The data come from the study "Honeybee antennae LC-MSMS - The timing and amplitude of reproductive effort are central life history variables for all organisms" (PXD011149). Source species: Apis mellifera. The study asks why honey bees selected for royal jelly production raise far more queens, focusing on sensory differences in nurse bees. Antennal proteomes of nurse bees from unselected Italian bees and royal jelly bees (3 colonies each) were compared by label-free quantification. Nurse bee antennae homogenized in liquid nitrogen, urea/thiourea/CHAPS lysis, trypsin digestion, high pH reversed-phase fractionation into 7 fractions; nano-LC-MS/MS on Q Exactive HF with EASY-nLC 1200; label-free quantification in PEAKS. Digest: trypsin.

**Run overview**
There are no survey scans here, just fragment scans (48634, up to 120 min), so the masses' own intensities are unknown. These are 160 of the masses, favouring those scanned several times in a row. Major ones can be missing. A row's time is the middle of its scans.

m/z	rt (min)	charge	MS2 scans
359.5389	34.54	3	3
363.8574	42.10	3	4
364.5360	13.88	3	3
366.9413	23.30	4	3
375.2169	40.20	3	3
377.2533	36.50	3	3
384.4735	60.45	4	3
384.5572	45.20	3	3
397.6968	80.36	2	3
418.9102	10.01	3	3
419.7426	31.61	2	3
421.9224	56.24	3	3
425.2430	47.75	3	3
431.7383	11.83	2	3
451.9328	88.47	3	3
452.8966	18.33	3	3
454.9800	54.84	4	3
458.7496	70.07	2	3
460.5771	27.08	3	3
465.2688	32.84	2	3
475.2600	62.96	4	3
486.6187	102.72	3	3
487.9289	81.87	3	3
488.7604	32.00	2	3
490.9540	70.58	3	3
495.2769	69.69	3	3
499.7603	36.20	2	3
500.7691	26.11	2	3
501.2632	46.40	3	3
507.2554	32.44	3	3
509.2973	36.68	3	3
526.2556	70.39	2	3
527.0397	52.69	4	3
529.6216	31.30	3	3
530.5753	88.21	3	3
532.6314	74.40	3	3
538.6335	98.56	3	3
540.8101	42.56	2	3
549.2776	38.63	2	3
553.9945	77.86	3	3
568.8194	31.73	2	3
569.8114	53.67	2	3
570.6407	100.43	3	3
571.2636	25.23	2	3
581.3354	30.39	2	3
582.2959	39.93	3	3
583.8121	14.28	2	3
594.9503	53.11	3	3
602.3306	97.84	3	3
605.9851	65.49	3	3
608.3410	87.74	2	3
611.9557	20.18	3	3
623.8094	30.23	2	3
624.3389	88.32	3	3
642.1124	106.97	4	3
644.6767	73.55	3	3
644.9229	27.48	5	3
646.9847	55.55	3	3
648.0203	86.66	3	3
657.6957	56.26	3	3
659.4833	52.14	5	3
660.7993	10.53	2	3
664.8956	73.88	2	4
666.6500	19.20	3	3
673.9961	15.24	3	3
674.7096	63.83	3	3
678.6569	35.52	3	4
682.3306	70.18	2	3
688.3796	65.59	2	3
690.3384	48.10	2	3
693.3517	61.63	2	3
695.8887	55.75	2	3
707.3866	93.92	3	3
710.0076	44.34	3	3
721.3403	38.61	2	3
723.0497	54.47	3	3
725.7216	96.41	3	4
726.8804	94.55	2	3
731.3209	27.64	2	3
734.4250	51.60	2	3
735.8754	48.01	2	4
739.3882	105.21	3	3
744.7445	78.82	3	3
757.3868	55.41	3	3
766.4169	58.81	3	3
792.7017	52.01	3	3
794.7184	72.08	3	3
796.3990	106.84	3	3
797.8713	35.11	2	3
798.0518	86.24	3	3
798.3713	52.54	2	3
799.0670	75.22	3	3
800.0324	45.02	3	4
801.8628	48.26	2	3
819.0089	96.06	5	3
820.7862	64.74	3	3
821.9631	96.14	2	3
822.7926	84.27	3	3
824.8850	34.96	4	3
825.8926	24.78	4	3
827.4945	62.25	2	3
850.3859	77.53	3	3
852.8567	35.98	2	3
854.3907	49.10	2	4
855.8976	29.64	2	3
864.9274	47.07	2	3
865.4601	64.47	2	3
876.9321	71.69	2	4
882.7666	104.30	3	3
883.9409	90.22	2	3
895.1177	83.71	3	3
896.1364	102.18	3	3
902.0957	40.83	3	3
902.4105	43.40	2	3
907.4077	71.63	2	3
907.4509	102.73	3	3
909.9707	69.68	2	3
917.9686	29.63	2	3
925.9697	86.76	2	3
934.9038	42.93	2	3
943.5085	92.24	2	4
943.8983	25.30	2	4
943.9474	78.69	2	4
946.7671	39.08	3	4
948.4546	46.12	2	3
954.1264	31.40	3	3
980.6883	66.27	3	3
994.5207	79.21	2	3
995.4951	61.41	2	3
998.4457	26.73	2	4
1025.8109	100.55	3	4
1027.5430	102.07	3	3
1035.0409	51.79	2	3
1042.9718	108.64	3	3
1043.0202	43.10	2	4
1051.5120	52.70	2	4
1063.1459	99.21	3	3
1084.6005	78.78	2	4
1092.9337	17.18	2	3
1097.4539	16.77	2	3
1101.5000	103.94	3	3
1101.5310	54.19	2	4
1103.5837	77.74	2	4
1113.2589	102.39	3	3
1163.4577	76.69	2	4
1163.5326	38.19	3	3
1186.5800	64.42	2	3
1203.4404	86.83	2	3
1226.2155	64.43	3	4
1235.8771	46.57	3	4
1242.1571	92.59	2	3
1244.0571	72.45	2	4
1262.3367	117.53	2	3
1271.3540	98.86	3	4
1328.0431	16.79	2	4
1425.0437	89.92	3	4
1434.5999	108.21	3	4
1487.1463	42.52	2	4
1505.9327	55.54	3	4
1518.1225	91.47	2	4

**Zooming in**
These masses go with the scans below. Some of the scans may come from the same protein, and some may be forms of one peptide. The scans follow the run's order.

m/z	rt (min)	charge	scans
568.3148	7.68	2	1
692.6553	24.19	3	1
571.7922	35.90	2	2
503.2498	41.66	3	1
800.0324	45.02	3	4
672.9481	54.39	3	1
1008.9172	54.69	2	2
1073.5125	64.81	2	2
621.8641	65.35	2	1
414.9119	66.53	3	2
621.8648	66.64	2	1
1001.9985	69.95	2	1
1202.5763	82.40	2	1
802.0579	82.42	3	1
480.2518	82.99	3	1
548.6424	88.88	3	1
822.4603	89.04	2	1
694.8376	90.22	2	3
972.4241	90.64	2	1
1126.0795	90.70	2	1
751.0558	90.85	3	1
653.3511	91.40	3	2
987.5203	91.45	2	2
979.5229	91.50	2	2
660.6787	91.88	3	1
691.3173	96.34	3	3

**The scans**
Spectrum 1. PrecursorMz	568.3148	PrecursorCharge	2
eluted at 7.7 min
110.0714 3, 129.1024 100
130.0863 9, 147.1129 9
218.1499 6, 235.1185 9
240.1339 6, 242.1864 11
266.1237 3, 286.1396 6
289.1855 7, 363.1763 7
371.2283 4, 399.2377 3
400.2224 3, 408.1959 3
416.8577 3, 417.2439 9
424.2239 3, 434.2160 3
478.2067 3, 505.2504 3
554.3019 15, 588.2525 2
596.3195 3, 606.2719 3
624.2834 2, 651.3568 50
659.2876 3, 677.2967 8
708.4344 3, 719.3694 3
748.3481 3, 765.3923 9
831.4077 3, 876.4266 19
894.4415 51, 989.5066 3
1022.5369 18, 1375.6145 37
Fragment matches:
  129.1024 y1-H2O
  894.4415 y8
  651.3568 y6
  876.4266 y8-H2O
  1022.5369 y9
  554.3019 y5
  242.1864 b2
  235.1185 PH internal
  147.1129 y1
  417.2439 y4
  130.0863 y1-NH3
  765.3923 y7
  289.1855 y3
  363.1763 PHQ internal
  218.1499 y2
  371.2283 b3
  400.2224 y4-NH3
  505.2504 PHQAA internal
  266.1237 HQ internal
  399.2377 y4-H2O
  110.0714 Imm-H
  434.2160 PHQA internal
  424.2239 b7++
  478.2067 ENPH internal
  989.5066 b9
  408.1959 HQAA internal
Candidates:
* LKENPHQAAK | 99%
From: V-type proton ATPase subunit H isoform X1 (409055, A0A7M7GF80)

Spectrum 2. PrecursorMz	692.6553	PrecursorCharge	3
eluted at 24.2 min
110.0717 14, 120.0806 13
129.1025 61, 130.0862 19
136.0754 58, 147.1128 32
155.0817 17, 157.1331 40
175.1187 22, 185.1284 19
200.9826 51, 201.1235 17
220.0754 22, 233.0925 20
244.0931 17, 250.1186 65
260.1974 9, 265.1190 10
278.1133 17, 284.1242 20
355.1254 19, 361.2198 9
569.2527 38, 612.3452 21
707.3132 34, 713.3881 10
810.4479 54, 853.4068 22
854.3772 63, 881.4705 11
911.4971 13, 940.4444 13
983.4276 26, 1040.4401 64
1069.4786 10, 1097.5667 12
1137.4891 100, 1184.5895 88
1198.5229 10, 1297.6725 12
Fragment matches:
  1184.5895 y11
  250.1186 a2
  129.1025 y1-H2O
  136.0754 Imm-Y
  810.4479 y7
  147.1128 y1
  612.3452 y5
  130.0862 y1-NH3
  278.1133 b2
  110.0717 Imm-H
  911.4971 y8
  1097.5667 y10
  1297.6725 y12
  713.3881 y6
  260.1974 y2
Candidates:
* NYEENEISADTPTHSQIK | 99%
From: Microfibrillar-associated protein 1 isoform X1 (LOC412412, A0A7M7MWH4)
Probable co-eluting peptide: C[Carbamidomethyl]SPGEFAC[Carbamidomethyl]DVSR [z=2] - y1 175.1187, y3 361.2198, y6 707.3132, y7 854.3772, y8 983.4276, y9 1040.4401

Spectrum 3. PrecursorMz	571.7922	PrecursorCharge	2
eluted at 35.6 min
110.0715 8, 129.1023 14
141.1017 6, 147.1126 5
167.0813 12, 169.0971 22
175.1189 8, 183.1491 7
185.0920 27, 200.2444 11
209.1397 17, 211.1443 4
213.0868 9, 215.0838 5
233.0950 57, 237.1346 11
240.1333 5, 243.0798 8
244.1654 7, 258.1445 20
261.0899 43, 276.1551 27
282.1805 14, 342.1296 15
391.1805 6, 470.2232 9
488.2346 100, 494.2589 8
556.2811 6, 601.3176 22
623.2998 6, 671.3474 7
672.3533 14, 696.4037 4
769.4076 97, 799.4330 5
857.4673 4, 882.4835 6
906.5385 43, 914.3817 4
Fragment matches:
  488.2346 y4
  769.4076 y7
  233.0950 a2
  261.0899 b2
  185.0920 PD-CO internal
  276.1551 y2
  601.3176 y5
  169.0971 PA internal
  258.1445 y2-H2O
  342.1296 PDE internal
  129.1023 y1-H2O
  672.3533 y6
  282.1805 IPA internal
  470.2232 y4-H2O
  213.0868 PD internal
  494.2589 PALPD internal
  243.0798 b2-H2O
  183.1491 IP-CO internal
  141.1017 PA-CO internal
  882.4835 y8
  623.2998 PALPDE internal
  391.1805 y3
  147.1126 y1
  211.1443 IP internal
Candidates:
* EMIPALPDEK | 99%
From: V-type proton ATPase subunit H isoform X1 (409055, A0A7M7GF80)

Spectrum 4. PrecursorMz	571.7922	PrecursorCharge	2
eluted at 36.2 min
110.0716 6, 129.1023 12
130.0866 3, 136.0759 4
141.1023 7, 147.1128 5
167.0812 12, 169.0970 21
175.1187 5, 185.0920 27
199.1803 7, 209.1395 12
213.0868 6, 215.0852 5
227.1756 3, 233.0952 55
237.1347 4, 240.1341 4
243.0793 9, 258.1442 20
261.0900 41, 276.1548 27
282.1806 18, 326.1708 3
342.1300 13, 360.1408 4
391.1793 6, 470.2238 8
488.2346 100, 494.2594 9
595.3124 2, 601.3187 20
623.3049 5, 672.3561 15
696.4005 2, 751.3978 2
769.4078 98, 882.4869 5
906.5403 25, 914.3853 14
The same precursor as scan 3. Shared peaks include that scan's y1, y2, y3, y4, y5, y6, y7 and y8.
Fragment matches:
  488.2346 y4
  769.4078 y7
  233.0952 a2
  261.0900 b2
  276.1548 y2
  185.0920 PD-CO internal
  169.0970 PA internal
  258.1442 y2-H2O
  601.3187 y5
  282.1806 IPA internal
  672.3561 y6
  342.1300 PDE internal
  129.1023 y1-H2O
  243.0793 b2-H2O
  494.2594 PALPD internal
  470.2238 y4-H2O
  141.1023 PA-CO internal
  213.0868 PD internal
  391.1793 y3
  623.3049 PALPDE internal
  147.1128 y1
  882.4869 y8
  326.1708 LPD internal
  130.0866 y1-NH3
  751.3978 y7-H2O
Candidates:
* EMIPALPDEK | 99%
From: V-type proton ATPase subunit H isoform X1 (409055, A0A7M7GF80)

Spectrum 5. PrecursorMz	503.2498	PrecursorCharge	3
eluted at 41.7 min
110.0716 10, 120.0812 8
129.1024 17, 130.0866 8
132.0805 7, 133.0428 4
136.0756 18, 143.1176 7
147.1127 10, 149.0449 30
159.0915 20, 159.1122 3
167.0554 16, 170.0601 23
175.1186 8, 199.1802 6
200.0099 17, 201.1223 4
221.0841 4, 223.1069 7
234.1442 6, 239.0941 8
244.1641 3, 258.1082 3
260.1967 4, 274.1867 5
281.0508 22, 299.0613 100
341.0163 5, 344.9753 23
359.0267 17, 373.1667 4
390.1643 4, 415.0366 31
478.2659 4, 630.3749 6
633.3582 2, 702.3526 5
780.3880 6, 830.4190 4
Fragment matches:
  159.0915 Imm-W
  136.0756 Imm-Y
  129.1024 y1-H2O
  147.1127 y1
  110.0716 Imm-H
  130.0866 y1-NH3
  234.1442 y2
  702.3526 y6
  478.2659 y4
  830.4190 y7
Candidates:
* WQSYLQSHMISK | 90%
From: V-type proton ATPase subunit H isoform X1 (409055, A0A7M7GF80)

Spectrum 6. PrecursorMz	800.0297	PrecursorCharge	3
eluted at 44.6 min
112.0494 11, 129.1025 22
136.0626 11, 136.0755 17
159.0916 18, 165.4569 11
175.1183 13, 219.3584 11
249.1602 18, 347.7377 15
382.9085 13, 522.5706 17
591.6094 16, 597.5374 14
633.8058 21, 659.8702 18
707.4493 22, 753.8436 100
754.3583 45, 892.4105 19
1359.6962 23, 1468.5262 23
Fragment matches:
  892.4105 y7
  175.1183 y1
Candidates:
* ALSC[Carbamidomethyl]DGTTMELPMVMSHM[Oxidation]KSR | 30%
* ALSC[Carbamidomethyl]DGTTMELPMVM[Oxidation]SHMKSR | 15%
The peaks do not settle the modification site.
From: Phosphatidylinositol 3,4,5-trisphosphate 3-phosphatase and dual-specificity protein phosphatase PTEN (411859, A0A7M7L562), if the peptide is right

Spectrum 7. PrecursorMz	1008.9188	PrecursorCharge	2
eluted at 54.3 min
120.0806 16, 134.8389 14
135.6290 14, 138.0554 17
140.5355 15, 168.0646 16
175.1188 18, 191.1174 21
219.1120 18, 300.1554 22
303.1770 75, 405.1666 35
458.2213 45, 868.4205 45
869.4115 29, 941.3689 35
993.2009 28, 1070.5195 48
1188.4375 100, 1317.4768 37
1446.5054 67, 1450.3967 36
Fragment matches:
  1188.4375 y9
  303.1770 y2
  1446.5054 y11
  458.2213 b5
  1317.4768 y10
  941.3689 y7
  300.1554 ALD internal
  175.1188 y1
  120.0806 Imm-F
Candidates:
* SALDAIEESC[Carbamidomethyl]SFC[Carbamidomethyl]EDQR | 90%
From: N(4)-(beta-N-acetylglucosaminyl)-L-asparaginase (LOC411392, A0A7M7MM38)

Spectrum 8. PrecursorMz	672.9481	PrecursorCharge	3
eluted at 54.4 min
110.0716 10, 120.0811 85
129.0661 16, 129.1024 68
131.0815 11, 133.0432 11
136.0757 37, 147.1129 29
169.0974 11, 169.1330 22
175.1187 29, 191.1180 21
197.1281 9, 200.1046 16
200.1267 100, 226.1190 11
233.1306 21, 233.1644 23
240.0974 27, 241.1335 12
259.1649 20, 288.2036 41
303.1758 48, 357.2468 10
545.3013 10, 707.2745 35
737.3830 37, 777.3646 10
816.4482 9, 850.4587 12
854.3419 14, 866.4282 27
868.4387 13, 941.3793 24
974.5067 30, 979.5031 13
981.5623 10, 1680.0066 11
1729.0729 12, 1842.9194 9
Same neutral mass as scan 7, at another charge and at about the same time. The peaks in common include that scan's y1, y2 and y7.
Fragment matches:
  120.0811 Imm-F
  303.1758 y2
  707.2745 y5
  175.1187 y1
  941.3793 y7
  854.3419 y6
  131.0815 a2
  133.0432 Imm-C(cam)
Candidates:
* SALDAIEESC[Carbamidomethyl]SFC[Carbamidomethyl]EDQR | 90%
From: N(4)-(beta-N-acetylglucosaminyl)-L-asparaginase (LOC411392, A0A7M7MM38)

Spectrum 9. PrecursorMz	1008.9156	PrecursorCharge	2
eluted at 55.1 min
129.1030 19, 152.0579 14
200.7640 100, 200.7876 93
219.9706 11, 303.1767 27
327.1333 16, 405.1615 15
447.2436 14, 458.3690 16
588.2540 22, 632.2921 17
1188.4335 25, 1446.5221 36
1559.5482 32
Same precursor as scan 7. Shared peaks include that scan's y2, y9 and y11.
Fragment matches:
  1446.5221 y11
  303.1767 y2
  1188.4335 y9
Candidates:
* SALDAIEESC[Carbamidomethyl]SFC[Carbamidomethyl]EDQR | 60%
From: N(4)-(beta-N-acetylglucosaminyl)-L-asparaginase (LOC411392, A0A7M7MM38), if the peptide is right

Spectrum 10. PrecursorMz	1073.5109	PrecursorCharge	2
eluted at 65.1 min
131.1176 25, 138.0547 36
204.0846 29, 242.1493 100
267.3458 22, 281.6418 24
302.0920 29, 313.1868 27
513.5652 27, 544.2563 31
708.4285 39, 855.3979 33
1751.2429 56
Fragment matches:
  242.1493 b2
  855.3979 y7
  313.1868 b3
Candidates:
* LQASVQDLSSFDEYSTEVK | 60%
From: V-type proton ATPase subunit H isoform X1 (409055, A0A7M7GF80), if the peptide is right

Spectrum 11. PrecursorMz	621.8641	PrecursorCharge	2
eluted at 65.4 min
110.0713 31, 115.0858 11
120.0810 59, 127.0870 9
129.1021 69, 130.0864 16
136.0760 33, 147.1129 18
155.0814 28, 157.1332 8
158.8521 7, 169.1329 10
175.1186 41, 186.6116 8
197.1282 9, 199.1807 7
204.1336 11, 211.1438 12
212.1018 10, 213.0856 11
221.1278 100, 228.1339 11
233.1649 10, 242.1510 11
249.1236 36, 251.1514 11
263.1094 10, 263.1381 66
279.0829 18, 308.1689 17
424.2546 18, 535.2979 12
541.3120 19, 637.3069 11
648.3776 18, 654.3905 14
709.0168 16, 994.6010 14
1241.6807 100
Fragment matches:
  221.1278 a2
  129.1021 y1-H2O
  120.0810 Imm-F
  249.1236 b2
  110.0713 Imm-H
  541.3120 y5
  147.1129 y1
  130.0864 y1-NH3
  654.3905 y6
  994.6010 y9
Candidates:
* TFLNLLGHISK | 90%
From: V-type proton ATPase subunit H isoform X1 (409055, A0A7M7GF80)

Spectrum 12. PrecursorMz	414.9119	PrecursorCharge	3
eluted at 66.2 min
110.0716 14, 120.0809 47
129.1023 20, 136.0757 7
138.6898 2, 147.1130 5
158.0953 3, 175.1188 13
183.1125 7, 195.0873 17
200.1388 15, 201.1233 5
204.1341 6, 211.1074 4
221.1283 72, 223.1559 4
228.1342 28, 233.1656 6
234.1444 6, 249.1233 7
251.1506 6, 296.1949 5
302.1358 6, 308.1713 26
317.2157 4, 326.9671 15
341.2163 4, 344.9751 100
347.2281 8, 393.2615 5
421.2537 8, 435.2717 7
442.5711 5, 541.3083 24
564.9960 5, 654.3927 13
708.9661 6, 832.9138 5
The same neutral mass as scan 11, in a different charge state. Recurring here: that scan's b2, y1, y5 and y6.
Fragment matches:
  221.1283 a2
  120.0809 Imm-F
  308.1713 LGH internal
  541.3083 y5
  129.1023 y1-H2O
  110.0716 Imm-H
  654.3927 y6
  347.2281 y3
  421.2537 LLGH internal
  249.1233 b2
  234.1444 y2
  147.1130 y1
  341.2163 LNL internal
Candidates:
* TFLNLLGHISK | 99%
From: V-type proton ATPase subunit H isoform X1 (409055, A0A7M7GF80)

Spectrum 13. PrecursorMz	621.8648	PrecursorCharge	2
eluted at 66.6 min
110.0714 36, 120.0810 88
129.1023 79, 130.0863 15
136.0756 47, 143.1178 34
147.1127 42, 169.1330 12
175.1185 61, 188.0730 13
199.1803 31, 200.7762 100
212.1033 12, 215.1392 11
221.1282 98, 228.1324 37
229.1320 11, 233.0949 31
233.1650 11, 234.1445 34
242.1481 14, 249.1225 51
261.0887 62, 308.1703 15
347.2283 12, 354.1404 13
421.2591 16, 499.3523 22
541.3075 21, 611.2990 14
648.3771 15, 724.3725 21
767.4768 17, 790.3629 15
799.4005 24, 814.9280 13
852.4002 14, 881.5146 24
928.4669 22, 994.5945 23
The same neutral mass as scan 12, at another charge and at about the same time. Recurring here: scan 12's b2, y1, y2, y3 and y5.
Fragment matches:
  221.1282 a2
  120.0810 Imm-F
  129.1023 y1-H2O
  249.1225 b2
  147.1127 y1
  110.0714 Imm-H
  234.1445 y2
  881.5146 y8
  994.5945 y9
  541.3075 y5
  767.4768 y7
  130.0863 y1-NH3
  308.1703 LGH internal
  347.2283 y3
Candidates:
* TFLNLLGHISK | 99%
From: V-type proton ATPase subunit H isoform X1 (409055, A0A7M7GF80)

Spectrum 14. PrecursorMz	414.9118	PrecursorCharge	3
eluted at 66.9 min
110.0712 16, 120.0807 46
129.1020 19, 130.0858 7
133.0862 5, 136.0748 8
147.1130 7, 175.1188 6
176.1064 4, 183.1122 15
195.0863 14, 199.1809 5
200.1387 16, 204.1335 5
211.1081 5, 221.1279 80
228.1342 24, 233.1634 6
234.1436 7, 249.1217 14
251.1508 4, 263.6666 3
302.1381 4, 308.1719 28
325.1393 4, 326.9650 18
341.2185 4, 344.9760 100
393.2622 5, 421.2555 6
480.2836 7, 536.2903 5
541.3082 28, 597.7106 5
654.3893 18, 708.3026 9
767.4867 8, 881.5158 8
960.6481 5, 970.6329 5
Same neutral mass as scan 11, in a different charge state, but 2 min later. The peaks in common include that scan's b2, y1, y5 and y6.
Fragment matches:
  221.1279 a2
  120.0807 Imm-F
  308.1719 LGH internal
  541.3082 y5
  228.1342 LN internal
  129.1020 y1-H2O
  654.3893 y6
  110.0712 Imm-H
  200.1387 LN-CO internal
  249.1217 b2
  195.0863 GH internal
  881.5158 y8
  147.1130 y1
  234.1436 y2
  130.0858 y1-NH3
  421.2555 LLGH internal
  251.1508 HI internal
  341.2185 LNL internal
Candidates:
* TFLNLLGHISK | 99%
From: V-type proton ATPase subunit H isoform X1 (409055, A0A7M7GF80)

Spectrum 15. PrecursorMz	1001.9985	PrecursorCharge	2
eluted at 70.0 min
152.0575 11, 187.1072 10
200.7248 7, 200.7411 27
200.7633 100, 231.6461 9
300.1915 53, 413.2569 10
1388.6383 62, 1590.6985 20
Fragment matches:
  300.1915 b3
  1590.6985 y14
  187.1072 b2
Candidates:
* SVLISDPVDAC[Carbamidomethyl]C[Carbamidomethyl]GELLVR | 60%
From: D-3-phosphoglycerate dehydrogenase (725967, A0A7M7GMK2), if the peptide is right

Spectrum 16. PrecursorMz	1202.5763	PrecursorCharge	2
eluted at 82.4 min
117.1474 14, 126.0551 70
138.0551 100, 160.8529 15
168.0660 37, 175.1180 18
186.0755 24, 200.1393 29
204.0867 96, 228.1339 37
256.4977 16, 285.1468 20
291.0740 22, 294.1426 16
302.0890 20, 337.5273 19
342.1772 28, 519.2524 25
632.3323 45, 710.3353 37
Fragment matches:
  632.3323 y5
  228.1339 b2
  200.1393 a2
  342.1772 b3
  519.2524 y4
  175.1180 y1
Candidates:
* NINIC[Carbamidomethyl]NLNTNGNWMIIQTDR | 90%
From: D-3-phosphoglycerate dehydrogenase (725967, A0A7M7GMK2)

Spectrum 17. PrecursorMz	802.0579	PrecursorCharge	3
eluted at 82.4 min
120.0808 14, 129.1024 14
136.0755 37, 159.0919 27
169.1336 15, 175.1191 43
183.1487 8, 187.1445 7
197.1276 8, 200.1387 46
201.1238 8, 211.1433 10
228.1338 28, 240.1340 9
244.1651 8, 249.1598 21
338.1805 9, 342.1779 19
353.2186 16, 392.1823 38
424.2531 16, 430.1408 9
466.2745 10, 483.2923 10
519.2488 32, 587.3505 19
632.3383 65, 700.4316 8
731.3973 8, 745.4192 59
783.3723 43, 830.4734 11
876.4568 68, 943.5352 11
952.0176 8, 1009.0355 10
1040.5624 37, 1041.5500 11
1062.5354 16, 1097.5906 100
Same neutral mass as scan 16, in a different charge state and at about the same time. Recurring here: that scan's b2, b3, y1, y4 and y5.
Fragment matches:
  876.4568 y7
  632.3383 y5
  745.4192 y6
  200.1387 a2
  175.1191 y1
  519.2488 y4
  228.1338 b2
  159.0919 Imm-W
  342.1779 b3
  1062.5354 y8
Candidates:
* NINIC[Carbamidomethyl]NLNTNGNWMIIQTDR | 90%
From: D-3-phosphoglycerate dehydrogenase (725967, A0A7M7GMK2)

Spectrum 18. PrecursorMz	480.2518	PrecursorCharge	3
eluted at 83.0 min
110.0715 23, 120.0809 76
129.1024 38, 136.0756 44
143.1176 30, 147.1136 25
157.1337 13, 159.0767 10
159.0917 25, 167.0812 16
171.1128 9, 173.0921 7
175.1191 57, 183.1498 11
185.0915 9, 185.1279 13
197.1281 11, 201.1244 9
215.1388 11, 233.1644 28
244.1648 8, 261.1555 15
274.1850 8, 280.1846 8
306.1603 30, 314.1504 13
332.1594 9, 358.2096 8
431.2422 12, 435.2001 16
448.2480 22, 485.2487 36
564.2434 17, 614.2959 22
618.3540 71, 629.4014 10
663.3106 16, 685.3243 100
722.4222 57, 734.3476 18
Fragment matches:
  120.0809 Imm-F
  175.1191 y1
  306.1603 y2
  233.1644 a2
  734.3476 y6
  564.2434 y4
  663.3106 y5
  435.2001 y3
  261.1555 b2
  332.1594 y5++
  358.2096 b3
Candidates:
* FLPSFLAVEEMR | 99%
From: N(4)-(beta-N-acetylglucosaminyl)-L-asparaginase (LOC411392, A0A7M7MM38)

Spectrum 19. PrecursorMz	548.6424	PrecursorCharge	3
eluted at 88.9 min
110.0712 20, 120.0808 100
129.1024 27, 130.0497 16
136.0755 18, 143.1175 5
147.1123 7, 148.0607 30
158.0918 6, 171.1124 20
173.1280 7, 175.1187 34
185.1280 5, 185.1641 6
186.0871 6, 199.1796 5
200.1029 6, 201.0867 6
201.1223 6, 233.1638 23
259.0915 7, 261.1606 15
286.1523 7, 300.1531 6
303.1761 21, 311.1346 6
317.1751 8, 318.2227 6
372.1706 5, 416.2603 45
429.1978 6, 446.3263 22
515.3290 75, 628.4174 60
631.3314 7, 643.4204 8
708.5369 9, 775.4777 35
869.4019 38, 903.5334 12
Fragment matches:
  120.0808 Imm-F
  515.3290 y5
  628.4174 y6
  416.2603 y4
  775.4777 y7
  175.1187 y1
  233.1638 FL-CO internal
  303.1761 y3
  171.1124 b2
  261.1606 FL internal
  903.5334 y8
  259.0915 EE internal
  286.1523 y3-NH3
  429.1978 b4
  200.1029 AQ internal
  201.0867 AE internal
  300.1531 b3
  158.0918 y1-NH3
  185.1280 IA internal
  143.1175 a2
Candidates:
* VAEEIAQQFLVLAGR | 99%
From: D-3-phosphoglycerate dehydrogenase (725967, A0A7M7GMK2)

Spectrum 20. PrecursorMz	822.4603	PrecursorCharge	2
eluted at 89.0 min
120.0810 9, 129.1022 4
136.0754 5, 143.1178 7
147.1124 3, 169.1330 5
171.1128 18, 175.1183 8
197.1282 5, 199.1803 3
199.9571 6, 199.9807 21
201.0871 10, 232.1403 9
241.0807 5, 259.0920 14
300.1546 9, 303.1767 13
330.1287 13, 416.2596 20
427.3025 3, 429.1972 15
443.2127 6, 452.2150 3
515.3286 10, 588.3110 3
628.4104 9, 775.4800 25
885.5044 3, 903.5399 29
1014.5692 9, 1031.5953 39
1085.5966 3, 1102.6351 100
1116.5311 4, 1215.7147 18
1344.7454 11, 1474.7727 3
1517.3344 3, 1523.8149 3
The same neutral mass as scan 19, in a different charge state and at about the same time. Shared peaks include that scan's b4, y1, y3, y4, y5, y6, y7 and y8.
Fragment matches:
  1102.6351 y10
  1031.5953 y9
  903.5399 y8
  775.4800 y7
  416.2596 y4
  1215.7147 y11
  171.1128 b2
  429.1972 b4
  259.0920 EE internal
  330.1287 AEE internal
  303.1767 y3
  201.0871 AE internal
  515.3286 y5
  120.0810 Imm-F
  1014.5692 y9-NH3
  232.1403 y2
  300.1546 b3
  628.4104 y6
  175.1183 y1
  143.1178 a2
  443.2127 AEEI internal
  241.0807 EE-H2O internal
Candidates:
* VAEEIAQQFLVLAGR | 99%
From: D-3-phosphoglycerate dehydrogenase (725967, A0A7M7GMK2)

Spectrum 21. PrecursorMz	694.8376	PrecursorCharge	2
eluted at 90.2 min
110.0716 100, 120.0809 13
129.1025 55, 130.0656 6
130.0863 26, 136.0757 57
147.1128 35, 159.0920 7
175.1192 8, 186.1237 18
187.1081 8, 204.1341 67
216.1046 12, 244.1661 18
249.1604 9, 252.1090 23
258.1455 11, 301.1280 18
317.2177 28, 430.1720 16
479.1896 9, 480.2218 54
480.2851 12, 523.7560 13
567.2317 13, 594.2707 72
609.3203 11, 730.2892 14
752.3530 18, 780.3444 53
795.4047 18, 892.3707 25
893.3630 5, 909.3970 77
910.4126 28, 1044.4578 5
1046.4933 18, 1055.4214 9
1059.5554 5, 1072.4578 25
Fragment matches: nothing assigned
Candidates: not identified

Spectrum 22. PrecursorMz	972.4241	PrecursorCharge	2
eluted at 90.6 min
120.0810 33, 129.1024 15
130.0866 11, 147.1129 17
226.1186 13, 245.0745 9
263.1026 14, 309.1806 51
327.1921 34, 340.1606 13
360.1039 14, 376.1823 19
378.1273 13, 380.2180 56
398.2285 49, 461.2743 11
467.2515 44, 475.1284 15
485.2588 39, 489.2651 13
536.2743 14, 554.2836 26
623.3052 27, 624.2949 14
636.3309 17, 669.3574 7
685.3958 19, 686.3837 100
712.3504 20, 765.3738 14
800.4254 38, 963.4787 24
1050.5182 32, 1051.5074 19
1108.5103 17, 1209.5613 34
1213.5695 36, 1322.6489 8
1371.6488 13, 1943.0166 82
Fragment matches:
  1209.5613 y10
  120.0810 Imm-F
  376.1823 y3
  636.3309 y5
  147.1129 y1
  1108.5103 y9
  129.1024 y1-H2O
  475.1284 DDED internal
  765.3738 y6
  360.1039 DDE internal
  263.1026 b2
  489.2651 y4
  378.1273 b3
  130.0866 y1-NH3
  1322.6489 y11
Candidates:
* FDDEDITDDIEFLNDK | 99%
From: V-type proton ATPase subunit H isoform X1 (409055, A0A7M7GF80)

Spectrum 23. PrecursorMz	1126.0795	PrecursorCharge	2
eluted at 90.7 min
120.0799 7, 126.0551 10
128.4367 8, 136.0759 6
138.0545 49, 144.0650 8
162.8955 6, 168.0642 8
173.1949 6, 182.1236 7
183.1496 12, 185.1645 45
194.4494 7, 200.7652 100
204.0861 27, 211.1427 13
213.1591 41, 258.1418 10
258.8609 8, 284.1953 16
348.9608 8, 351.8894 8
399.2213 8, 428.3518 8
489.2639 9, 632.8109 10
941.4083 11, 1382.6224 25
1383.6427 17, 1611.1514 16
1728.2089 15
Fragment matches:
  185.1645 a2
  213.1591 b2
  1382.6224 y12
  284.1953 b3
  258.1418 y2-H2O
  489.2639 y4
  120.0799 Imm-F
  136.0759 Imm-Y
Candidates:
* VIAFDPLLTSEDANYLNVEK | 60%
From: D-3-phosphoglycerate dehydrogenase (725967, A0A7M7GMK2), if the peptide is right

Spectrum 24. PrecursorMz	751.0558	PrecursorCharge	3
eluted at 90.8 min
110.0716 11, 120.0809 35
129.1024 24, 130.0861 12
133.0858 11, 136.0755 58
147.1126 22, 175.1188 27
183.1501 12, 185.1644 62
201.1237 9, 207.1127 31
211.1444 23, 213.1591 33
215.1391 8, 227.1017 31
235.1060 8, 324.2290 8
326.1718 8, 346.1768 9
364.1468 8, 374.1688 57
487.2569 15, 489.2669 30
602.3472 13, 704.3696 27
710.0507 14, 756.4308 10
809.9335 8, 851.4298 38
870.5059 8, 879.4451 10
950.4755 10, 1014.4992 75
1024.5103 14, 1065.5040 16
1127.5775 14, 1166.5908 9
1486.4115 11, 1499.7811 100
Fragment matches:
  185.1644 a2
  136.0755 Imm-Y
  120.0809 Imm-F
  213.1591 b2
  489.2669 y4
  129.1024 y1-H2O
  147.1126 y1
  1065.5040 y9
  602.3472 y5
  130.0861 y1-NH3
  756.4308 b7
  879.4451 y7
  950.4755 y8
  324.2290 PLL internal
  326.1718 DPL internal
Candidates:
* VIAFDPLLTSEDANYLNVEK | 90%
From: D-3-phosphoglycerate dehydrogenase (725967, A0A7M7GMK2)

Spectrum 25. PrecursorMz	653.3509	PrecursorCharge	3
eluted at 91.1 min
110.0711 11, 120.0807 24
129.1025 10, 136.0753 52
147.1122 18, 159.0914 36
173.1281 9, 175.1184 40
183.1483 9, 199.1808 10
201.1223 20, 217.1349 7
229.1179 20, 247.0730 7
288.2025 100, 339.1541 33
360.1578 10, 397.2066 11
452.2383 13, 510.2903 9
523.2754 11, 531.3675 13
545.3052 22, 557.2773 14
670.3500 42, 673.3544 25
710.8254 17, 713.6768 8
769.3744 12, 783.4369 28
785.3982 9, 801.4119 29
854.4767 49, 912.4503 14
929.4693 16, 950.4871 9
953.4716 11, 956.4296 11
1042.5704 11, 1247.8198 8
Fragment matches:
  288.2025 y2
  175.1184 y1
  801.4119 y7
  673.3544 y6
  545.3052 y5
  201.1223 a2
  229.1179 b2
  929.4693 y8
  912.4503 y8-NH3
  1042.5704 y9
  360.1578 b3
  785.3982 b8-H2O
Candidates:
* IDMLAATSILQQQAADIR | 99%
From: V-type proton ATPase subunit H isoform X1 (409055, A0A7M7GF80)

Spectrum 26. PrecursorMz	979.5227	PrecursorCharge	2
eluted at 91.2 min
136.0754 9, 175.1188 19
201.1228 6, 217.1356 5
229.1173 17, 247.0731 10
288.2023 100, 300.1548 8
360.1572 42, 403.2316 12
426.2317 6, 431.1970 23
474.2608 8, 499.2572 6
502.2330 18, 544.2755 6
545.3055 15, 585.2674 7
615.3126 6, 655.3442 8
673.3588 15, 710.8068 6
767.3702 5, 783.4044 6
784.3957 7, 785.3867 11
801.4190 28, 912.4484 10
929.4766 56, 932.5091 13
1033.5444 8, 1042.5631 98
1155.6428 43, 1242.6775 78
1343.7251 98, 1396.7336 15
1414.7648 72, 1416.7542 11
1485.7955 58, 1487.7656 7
The same neutral mass as scan 25, at another charge and at about the same time. Recurring here: scan 25's b3, y1, y2, y5, y6, y7, y8 and y9.
Fragment matches:
  288.2023 y2
  1042.5631 y9
  1343.7251 y12
  1242.6775 y11
  1414.7648 y13
  1485.7955 y14
  929.4766 y8
  1155.6428 y10
  360.1572 b3
  801.4190 y7
  431.1970 DMLA internal
  175.1188 y1
  229.1173 b2
  673.3588 y6
  545.3055 y5
  403.2316 y3
  785.3867 b8-H2O
  912.4484 y8-NH3
  247.0731 DM internal
  655.3442 y6-H2O
  300.1548 ADI internal
  474.2608 y4
  784.3957 y7-NH3
  783.4044 y7-H2O
  544.2755 b5
  615.3126 b6
  201.1228 a2
Candidates:
* IDMLAATSILQQQAADIR | 99%
From: V-type proton ATPase subunit H isoform X1 (409055, A0A7M7GF80)

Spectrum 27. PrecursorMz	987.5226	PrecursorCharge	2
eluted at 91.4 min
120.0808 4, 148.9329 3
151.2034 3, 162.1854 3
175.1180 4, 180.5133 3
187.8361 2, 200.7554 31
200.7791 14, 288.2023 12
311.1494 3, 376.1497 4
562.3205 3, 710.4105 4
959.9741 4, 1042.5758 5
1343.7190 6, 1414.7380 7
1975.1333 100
Relative to scan 25, the neutral mass is about 16.00 Da heavier. Recurring here: that scan's y1, y2 and y9. Shifted by that mass: scan 25's b3 to 376.1497.
Fragment matches:
  288.2023 y2
  1414.7380 y13
  1343.7190 y12
  1042.5758 y9
  376.1497 b3
  175.1180 y1
Candidates:
* IDM[Oxidation]LAATSILQQQAADIR | 90%
From: V-type proton ATPase subunit H isoform X1 (409055, A0A7M7GF80)

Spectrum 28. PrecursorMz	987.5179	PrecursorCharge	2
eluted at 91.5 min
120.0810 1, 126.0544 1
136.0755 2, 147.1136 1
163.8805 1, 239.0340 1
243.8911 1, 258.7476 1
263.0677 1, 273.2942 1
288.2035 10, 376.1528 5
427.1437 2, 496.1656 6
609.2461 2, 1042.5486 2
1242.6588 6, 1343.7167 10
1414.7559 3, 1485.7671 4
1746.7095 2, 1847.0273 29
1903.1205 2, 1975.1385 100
The same precursor as scan 27 and at about the same time. The peaks in common include that scan's b3, y2, y12 and y13.
Fragment matches:
  1343.7167 y12
  288.2035 y2
  1242.6588 y11
  376.1528 b3
  1485.7671 y14
  1414.7559 y13
  1042.5486 y9
Candidates:
* IDM[Oxidation]LAATSILQQQAADIR | 90%
From: V-type proton ATPase subunit H isoform X1 (409055, A0A7M7GF80)

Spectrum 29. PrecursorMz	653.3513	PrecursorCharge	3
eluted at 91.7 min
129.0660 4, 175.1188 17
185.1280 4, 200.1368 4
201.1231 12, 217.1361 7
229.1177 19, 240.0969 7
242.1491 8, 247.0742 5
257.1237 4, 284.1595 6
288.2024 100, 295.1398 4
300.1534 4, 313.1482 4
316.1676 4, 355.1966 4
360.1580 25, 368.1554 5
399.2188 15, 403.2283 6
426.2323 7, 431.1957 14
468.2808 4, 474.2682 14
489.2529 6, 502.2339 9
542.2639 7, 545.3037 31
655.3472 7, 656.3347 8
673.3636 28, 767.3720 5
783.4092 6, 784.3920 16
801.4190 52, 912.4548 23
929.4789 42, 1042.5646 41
The same precursor as scan 25. Shared peaks include that scan's b3, y1, y2, y5, y6, y7, y8 and y9.
Fragment matches:
  288.2024 y2
  801.4190 y7
  929.4789 y8
  1042.5646 y9
  545.3037 y5
  673.3636 y6
  360.1580 b3
  912.4548 y8-NH3
  229.1177 b2
  175.1188 y1
  784.3920 y7-NH3
  431.1957 DMLA internal
  474.2682 y4
  201.1231 a2
  656.3347 y6-NH3
  242.1491 LQ internal
  655.3472 y6-H2O
  403.2283 y3
  783.4092 y7-H2O
  247.0742 DM internal
  316.1676 MLA internal
  300.1534 ADI internal
  185.1280 LA internal
  257.1237 QQ internal
Candidates:
* IDMLAATSILQQQAADIR | 99%
From: V-type proton ATPase subunit H isoform X1 (409055, A0A7M7GF80)

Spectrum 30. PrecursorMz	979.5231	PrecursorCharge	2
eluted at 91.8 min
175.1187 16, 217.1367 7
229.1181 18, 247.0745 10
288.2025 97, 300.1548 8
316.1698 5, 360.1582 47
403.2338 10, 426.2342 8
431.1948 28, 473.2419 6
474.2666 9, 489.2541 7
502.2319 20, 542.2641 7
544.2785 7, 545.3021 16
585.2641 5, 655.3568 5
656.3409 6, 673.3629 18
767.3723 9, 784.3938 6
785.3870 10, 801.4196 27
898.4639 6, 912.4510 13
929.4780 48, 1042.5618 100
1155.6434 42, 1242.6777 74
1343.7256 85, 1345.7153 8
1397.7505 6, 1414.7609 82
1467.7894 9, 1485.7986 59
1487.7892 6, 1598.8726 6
The same neutral mass as scan 29, in a different charge state and at about the same time. Recurring here: that scan's y2, y3, y4, y5, y6, y7, y8 and y9.
Fragment matches:
  1042.5618 y9
  288.2025 y2
  1343.7256 y12
  1414.7609 y13
  1242.6777 y11
  1485.7986 y14
  929.4780 y8
  360.1582 b3
  1155.6434 y10
  431.1948 DMLA internal
  801.4196 y7
  229.1181 b2
  673.3629 y6
  175.1187 y1
  545.3021 y5
  912.4510 y8-NH3
  785.3870 b8-H2O
  247.0745 DM internal
  403.2338 y3
  474.2666 y4
  1467.7894 y14-H2O
  300.1548 ADI internal
  544.2785 b5
  898.4639 b9-H2O
  1598.8726 y15
  784.3938 y7-NH3
  656.3409 y6-NH3
  473.2419 b4
  316.1698 MLA internal
  655.3568 y6-H2O
Candidates:
* IDMLAATSILQQQAADIR | 99%
From: V-type proton ATPase subunit H isoform X1 (409055, A0A7M7GF80)

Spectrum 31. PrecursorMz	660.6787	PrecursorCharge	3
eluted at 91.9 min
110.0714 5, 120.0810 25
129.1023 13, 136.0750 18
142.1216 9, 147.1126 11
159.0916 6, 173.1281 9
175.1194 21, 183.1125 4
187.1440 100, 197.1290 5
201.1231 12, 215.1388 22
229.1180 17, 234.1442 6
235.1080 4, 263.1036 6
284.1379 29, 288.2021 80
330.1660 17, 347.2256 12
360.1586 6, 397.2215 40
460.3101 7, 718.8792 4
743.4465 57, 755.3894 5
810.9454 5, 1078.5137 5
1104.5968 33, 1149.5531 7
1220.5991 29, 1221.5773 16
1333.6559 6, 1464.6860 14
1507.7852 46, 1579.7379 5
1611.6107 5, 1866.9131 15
Fragment matches:
  288.2021 y2
  1507.7852 y14
  175.1194 y1
  229.1180 b2
  1866.9131 y17
  201.1231 a2
  360.1586 b3
  810.9454 y15++
  718.8792 y13++
Candidates:
* IDMLAATSILQQQAADIR with a sodium ion in place of a proton (+21.982 Da); the site is not settled | 40%
From: V-type proton ATPase subunit H isoform X1 (409055, A0A7M7GF80), if the peptide is right

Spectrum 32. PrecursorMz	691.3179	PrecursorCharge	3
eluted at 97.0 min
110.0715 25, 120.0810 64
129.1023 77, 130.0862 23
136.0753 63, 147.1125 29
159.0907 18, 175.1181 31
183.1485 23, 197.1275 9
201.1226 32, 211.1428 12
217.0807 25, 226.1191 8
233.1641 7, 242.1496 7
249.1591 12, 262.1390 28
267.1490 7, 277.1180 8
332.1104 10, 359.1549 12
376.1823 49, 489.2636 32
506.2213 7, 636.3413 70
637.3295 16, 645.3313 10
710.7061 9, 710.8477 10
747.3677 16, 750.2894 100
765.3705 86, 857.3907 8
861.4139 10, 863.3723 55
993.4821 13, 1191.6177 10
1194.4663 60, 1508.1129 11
Compared with scan 22, this peptide measures about 128.10 Da heavier. The peaks in common include that scan's y1, y3, y4, y5 and y6. Shifted by that mass: that scan's b3 to 506.2213 (b4 here).
Fragment matches:
  750.2894 b6
  765.3705 y6
  129.1023 y1-H2O
  636.3413 y5
  120.0810 Imm-F
  1194.4663 b10
  863.3723 b7
  376.1823 y3
  489.2636 y4
  147.1125 y1
  262.1390 y2
  217.0807 TD internal
  130.0862 y1-NH3
  747.3677 y6-H2O
  993.4821 y8
  359.1549 y3-NH3
  861.4139 y7-NH3
  277.1180 EF internal
  506.2213 b4
Candidates:
* KFDDEDITDDIEFLNDK | 99%
From: V-type proton ATPase subunit H isoform X1 (409055, A0A7M7GF80)

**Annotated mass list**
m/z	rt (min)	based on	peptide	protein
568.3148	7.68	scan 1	LKENPHQAAK	V-type proton ATPase subunit H isoform X1 (A0A7M7GF80)
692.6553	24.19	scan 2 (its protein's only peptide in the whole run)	NYEENEISADTPTHSQIK	Microfibrillar-associated protein 1 isoform X1 (A0A7M7MWH4) (rests on one peptide)
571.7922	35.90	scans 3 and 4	EMIPALPDEK	V-type proton ATPase subunit H isoform X1 (A0A7M7GF80)
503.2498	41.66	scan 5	WQSYLQSHMISK	V-type proton ATPase subunit H isoform X1 (A0A7M7GF80)
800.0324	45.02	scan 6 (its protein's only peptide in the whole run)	ALSC[Carbamidomethyl]DGTTMELPMVMSHM[Oxidation]KSR (only a guess)	Phosphatidylinositol 3,4,5-trisphosphate 3-phosphatase and dual-specificity protein phosphatase PTEN (A0A7M7L562), if the peptide is right (rests on one peptide)
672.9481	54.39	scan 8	SALDAIEESC[Carbamidomethyl]SFC[Carbamidomethyl]EDQR	N(4)-(beta-N-acetylglucosaminyl)-L-asparaginase (A0A7M7MM38)
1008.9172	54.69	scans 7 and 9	SALDAIEESC[Carbamidomethyl]SFC[Carbamidomethyl]EDQR	N(4)-(beta-N-acetylglucosaminyl)-L-asparaginase (A0A7M7MM38)
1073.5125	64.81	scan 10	LQASVQDLSSFDEYSTEVK (uncertain)	V-type proton ATPase subunit H isoform X1 (A0A7M7GF80), if the peptide is right
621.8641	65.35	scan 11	TFLNLLGHISK	V-type proton ATPase subunit H isoform X1 (A0A7M7GF80)
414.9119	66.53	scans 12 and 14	TFLNLLGHISK	V-type proton ATPase subunit H isoform X1 (A0A7M7GF80)
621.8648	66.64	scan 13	TFLNLLGHISK	V-type proton ATPase subunit H isoform X1 (A0A7M7GF80)
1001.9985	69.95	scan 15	SVLISDPVDAC[Carbamidomethyl]C[Carbamidomethyl]GELLVR (uncertain)	D-3-phosphoglycerate dehydrogenase (A0A7M7GMK2), if the peptide is right
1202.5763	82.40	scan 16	NINIC[Carbamidomethyl]NLNTNGNWMIIQTDR	D-3-phosphoglycerate dehydrogenase (A0A7M7GMK2)
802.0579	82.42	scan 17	NINIC[Carbamidomethyl]NLNTNGNWMIIQTDR	D-3-phosphoglycerate dehydrogenase (A0A7M7GMK2)
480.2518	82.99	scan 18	FLPSFLAVEEMR	N(4)-(beta-N-acetylglucosaminyl)-L-asparaginase (A0A7M7MM38)
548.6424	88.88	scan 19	VAEEIAQQFLVLAGR	D-3-phosphoglycerate dehydrogenase (A0A7M7GMK2)
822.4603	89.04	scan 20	VAEEIAQQFLVLAGR	D-3-phosphoglycerate dehydrogenase (A0A7M7GMK2)
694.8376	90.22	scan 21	no label	-
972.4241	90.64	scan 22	FDDEDITDDIEFLNDK	V-type proton ATPase subunit H isoform X1 (A0A7M7GF80)
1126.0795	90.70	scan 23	VIAFDPLLTSEDANYLNVEK (uncertain)	D-3-phosphoglycerate dehydrogenase (A0A7M7GMK2), if the peptide is right
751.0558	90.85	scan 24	VIAFDPLLTSEDANYLNVEK	D-3-phosphoglycerate dehydrogenase (A0A7M7GMK2)
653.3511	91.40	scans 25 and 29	IDMLAATSILQQQAADIR	V-type proton ATPase subunit H isoform X1 (A0A7M7GF80)
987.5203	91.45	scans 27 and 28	IDM[Oxidation]LAATSILQQQAADIR	V-type proton ATPase subunit H isoform X1 (A0A7M7GF80)
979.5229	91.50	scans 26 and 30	IDMLAATSILQQQAADIR	V-type proton ATPase subunit H isoform X1 (A0A7M7GF80)
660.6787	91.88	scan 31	IDMLAATSILQQQAADIR and a sodium ion in place of a proton (+21.982 Da), position not fixed by the fragments (only a guess)	V-type proton ATPase subunit H isoform X1 (A0A7M7GF80), if the peptide is right
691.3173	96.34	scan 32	KFDDEDITDDIEFLNDK	V-type proton ATPase subunit H isoform X1 (A0A7M7GF80)

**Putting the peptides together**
- Scans 1, 3, 4, 5, 11, 12, 13, 14, 22, 25, 26, 27, 28, 29, 30 and 32: 7 peptides of V-type proton ATPase subunit H isoform X1 (409055, A0A7M7GF80). These scans cover residues 9-36, 42-53, 74-94 and 347-363 of its 516 residues. Scans 10 and 31 may belong here too.
- Scans 7, 8 and 18: 2 peptides of N(4)-(beta-N-acetylglucosaminyl)-L-asparaginase (LOC411392, A0A7M7MM38). These scans cover residues 55-71 and 269-280 of its 888 residues. Scan 9 may belong here too.
- Scans 16, 17, 19, 20 and 24: 3 peptides of D-3-phosphoglycerate dehydrogenase (725967, A0A7M7GMK2). These scans cover residues 170-189, 297-311 and 482-501 of its 513 residues. Scans 15 and 23 may belong here too.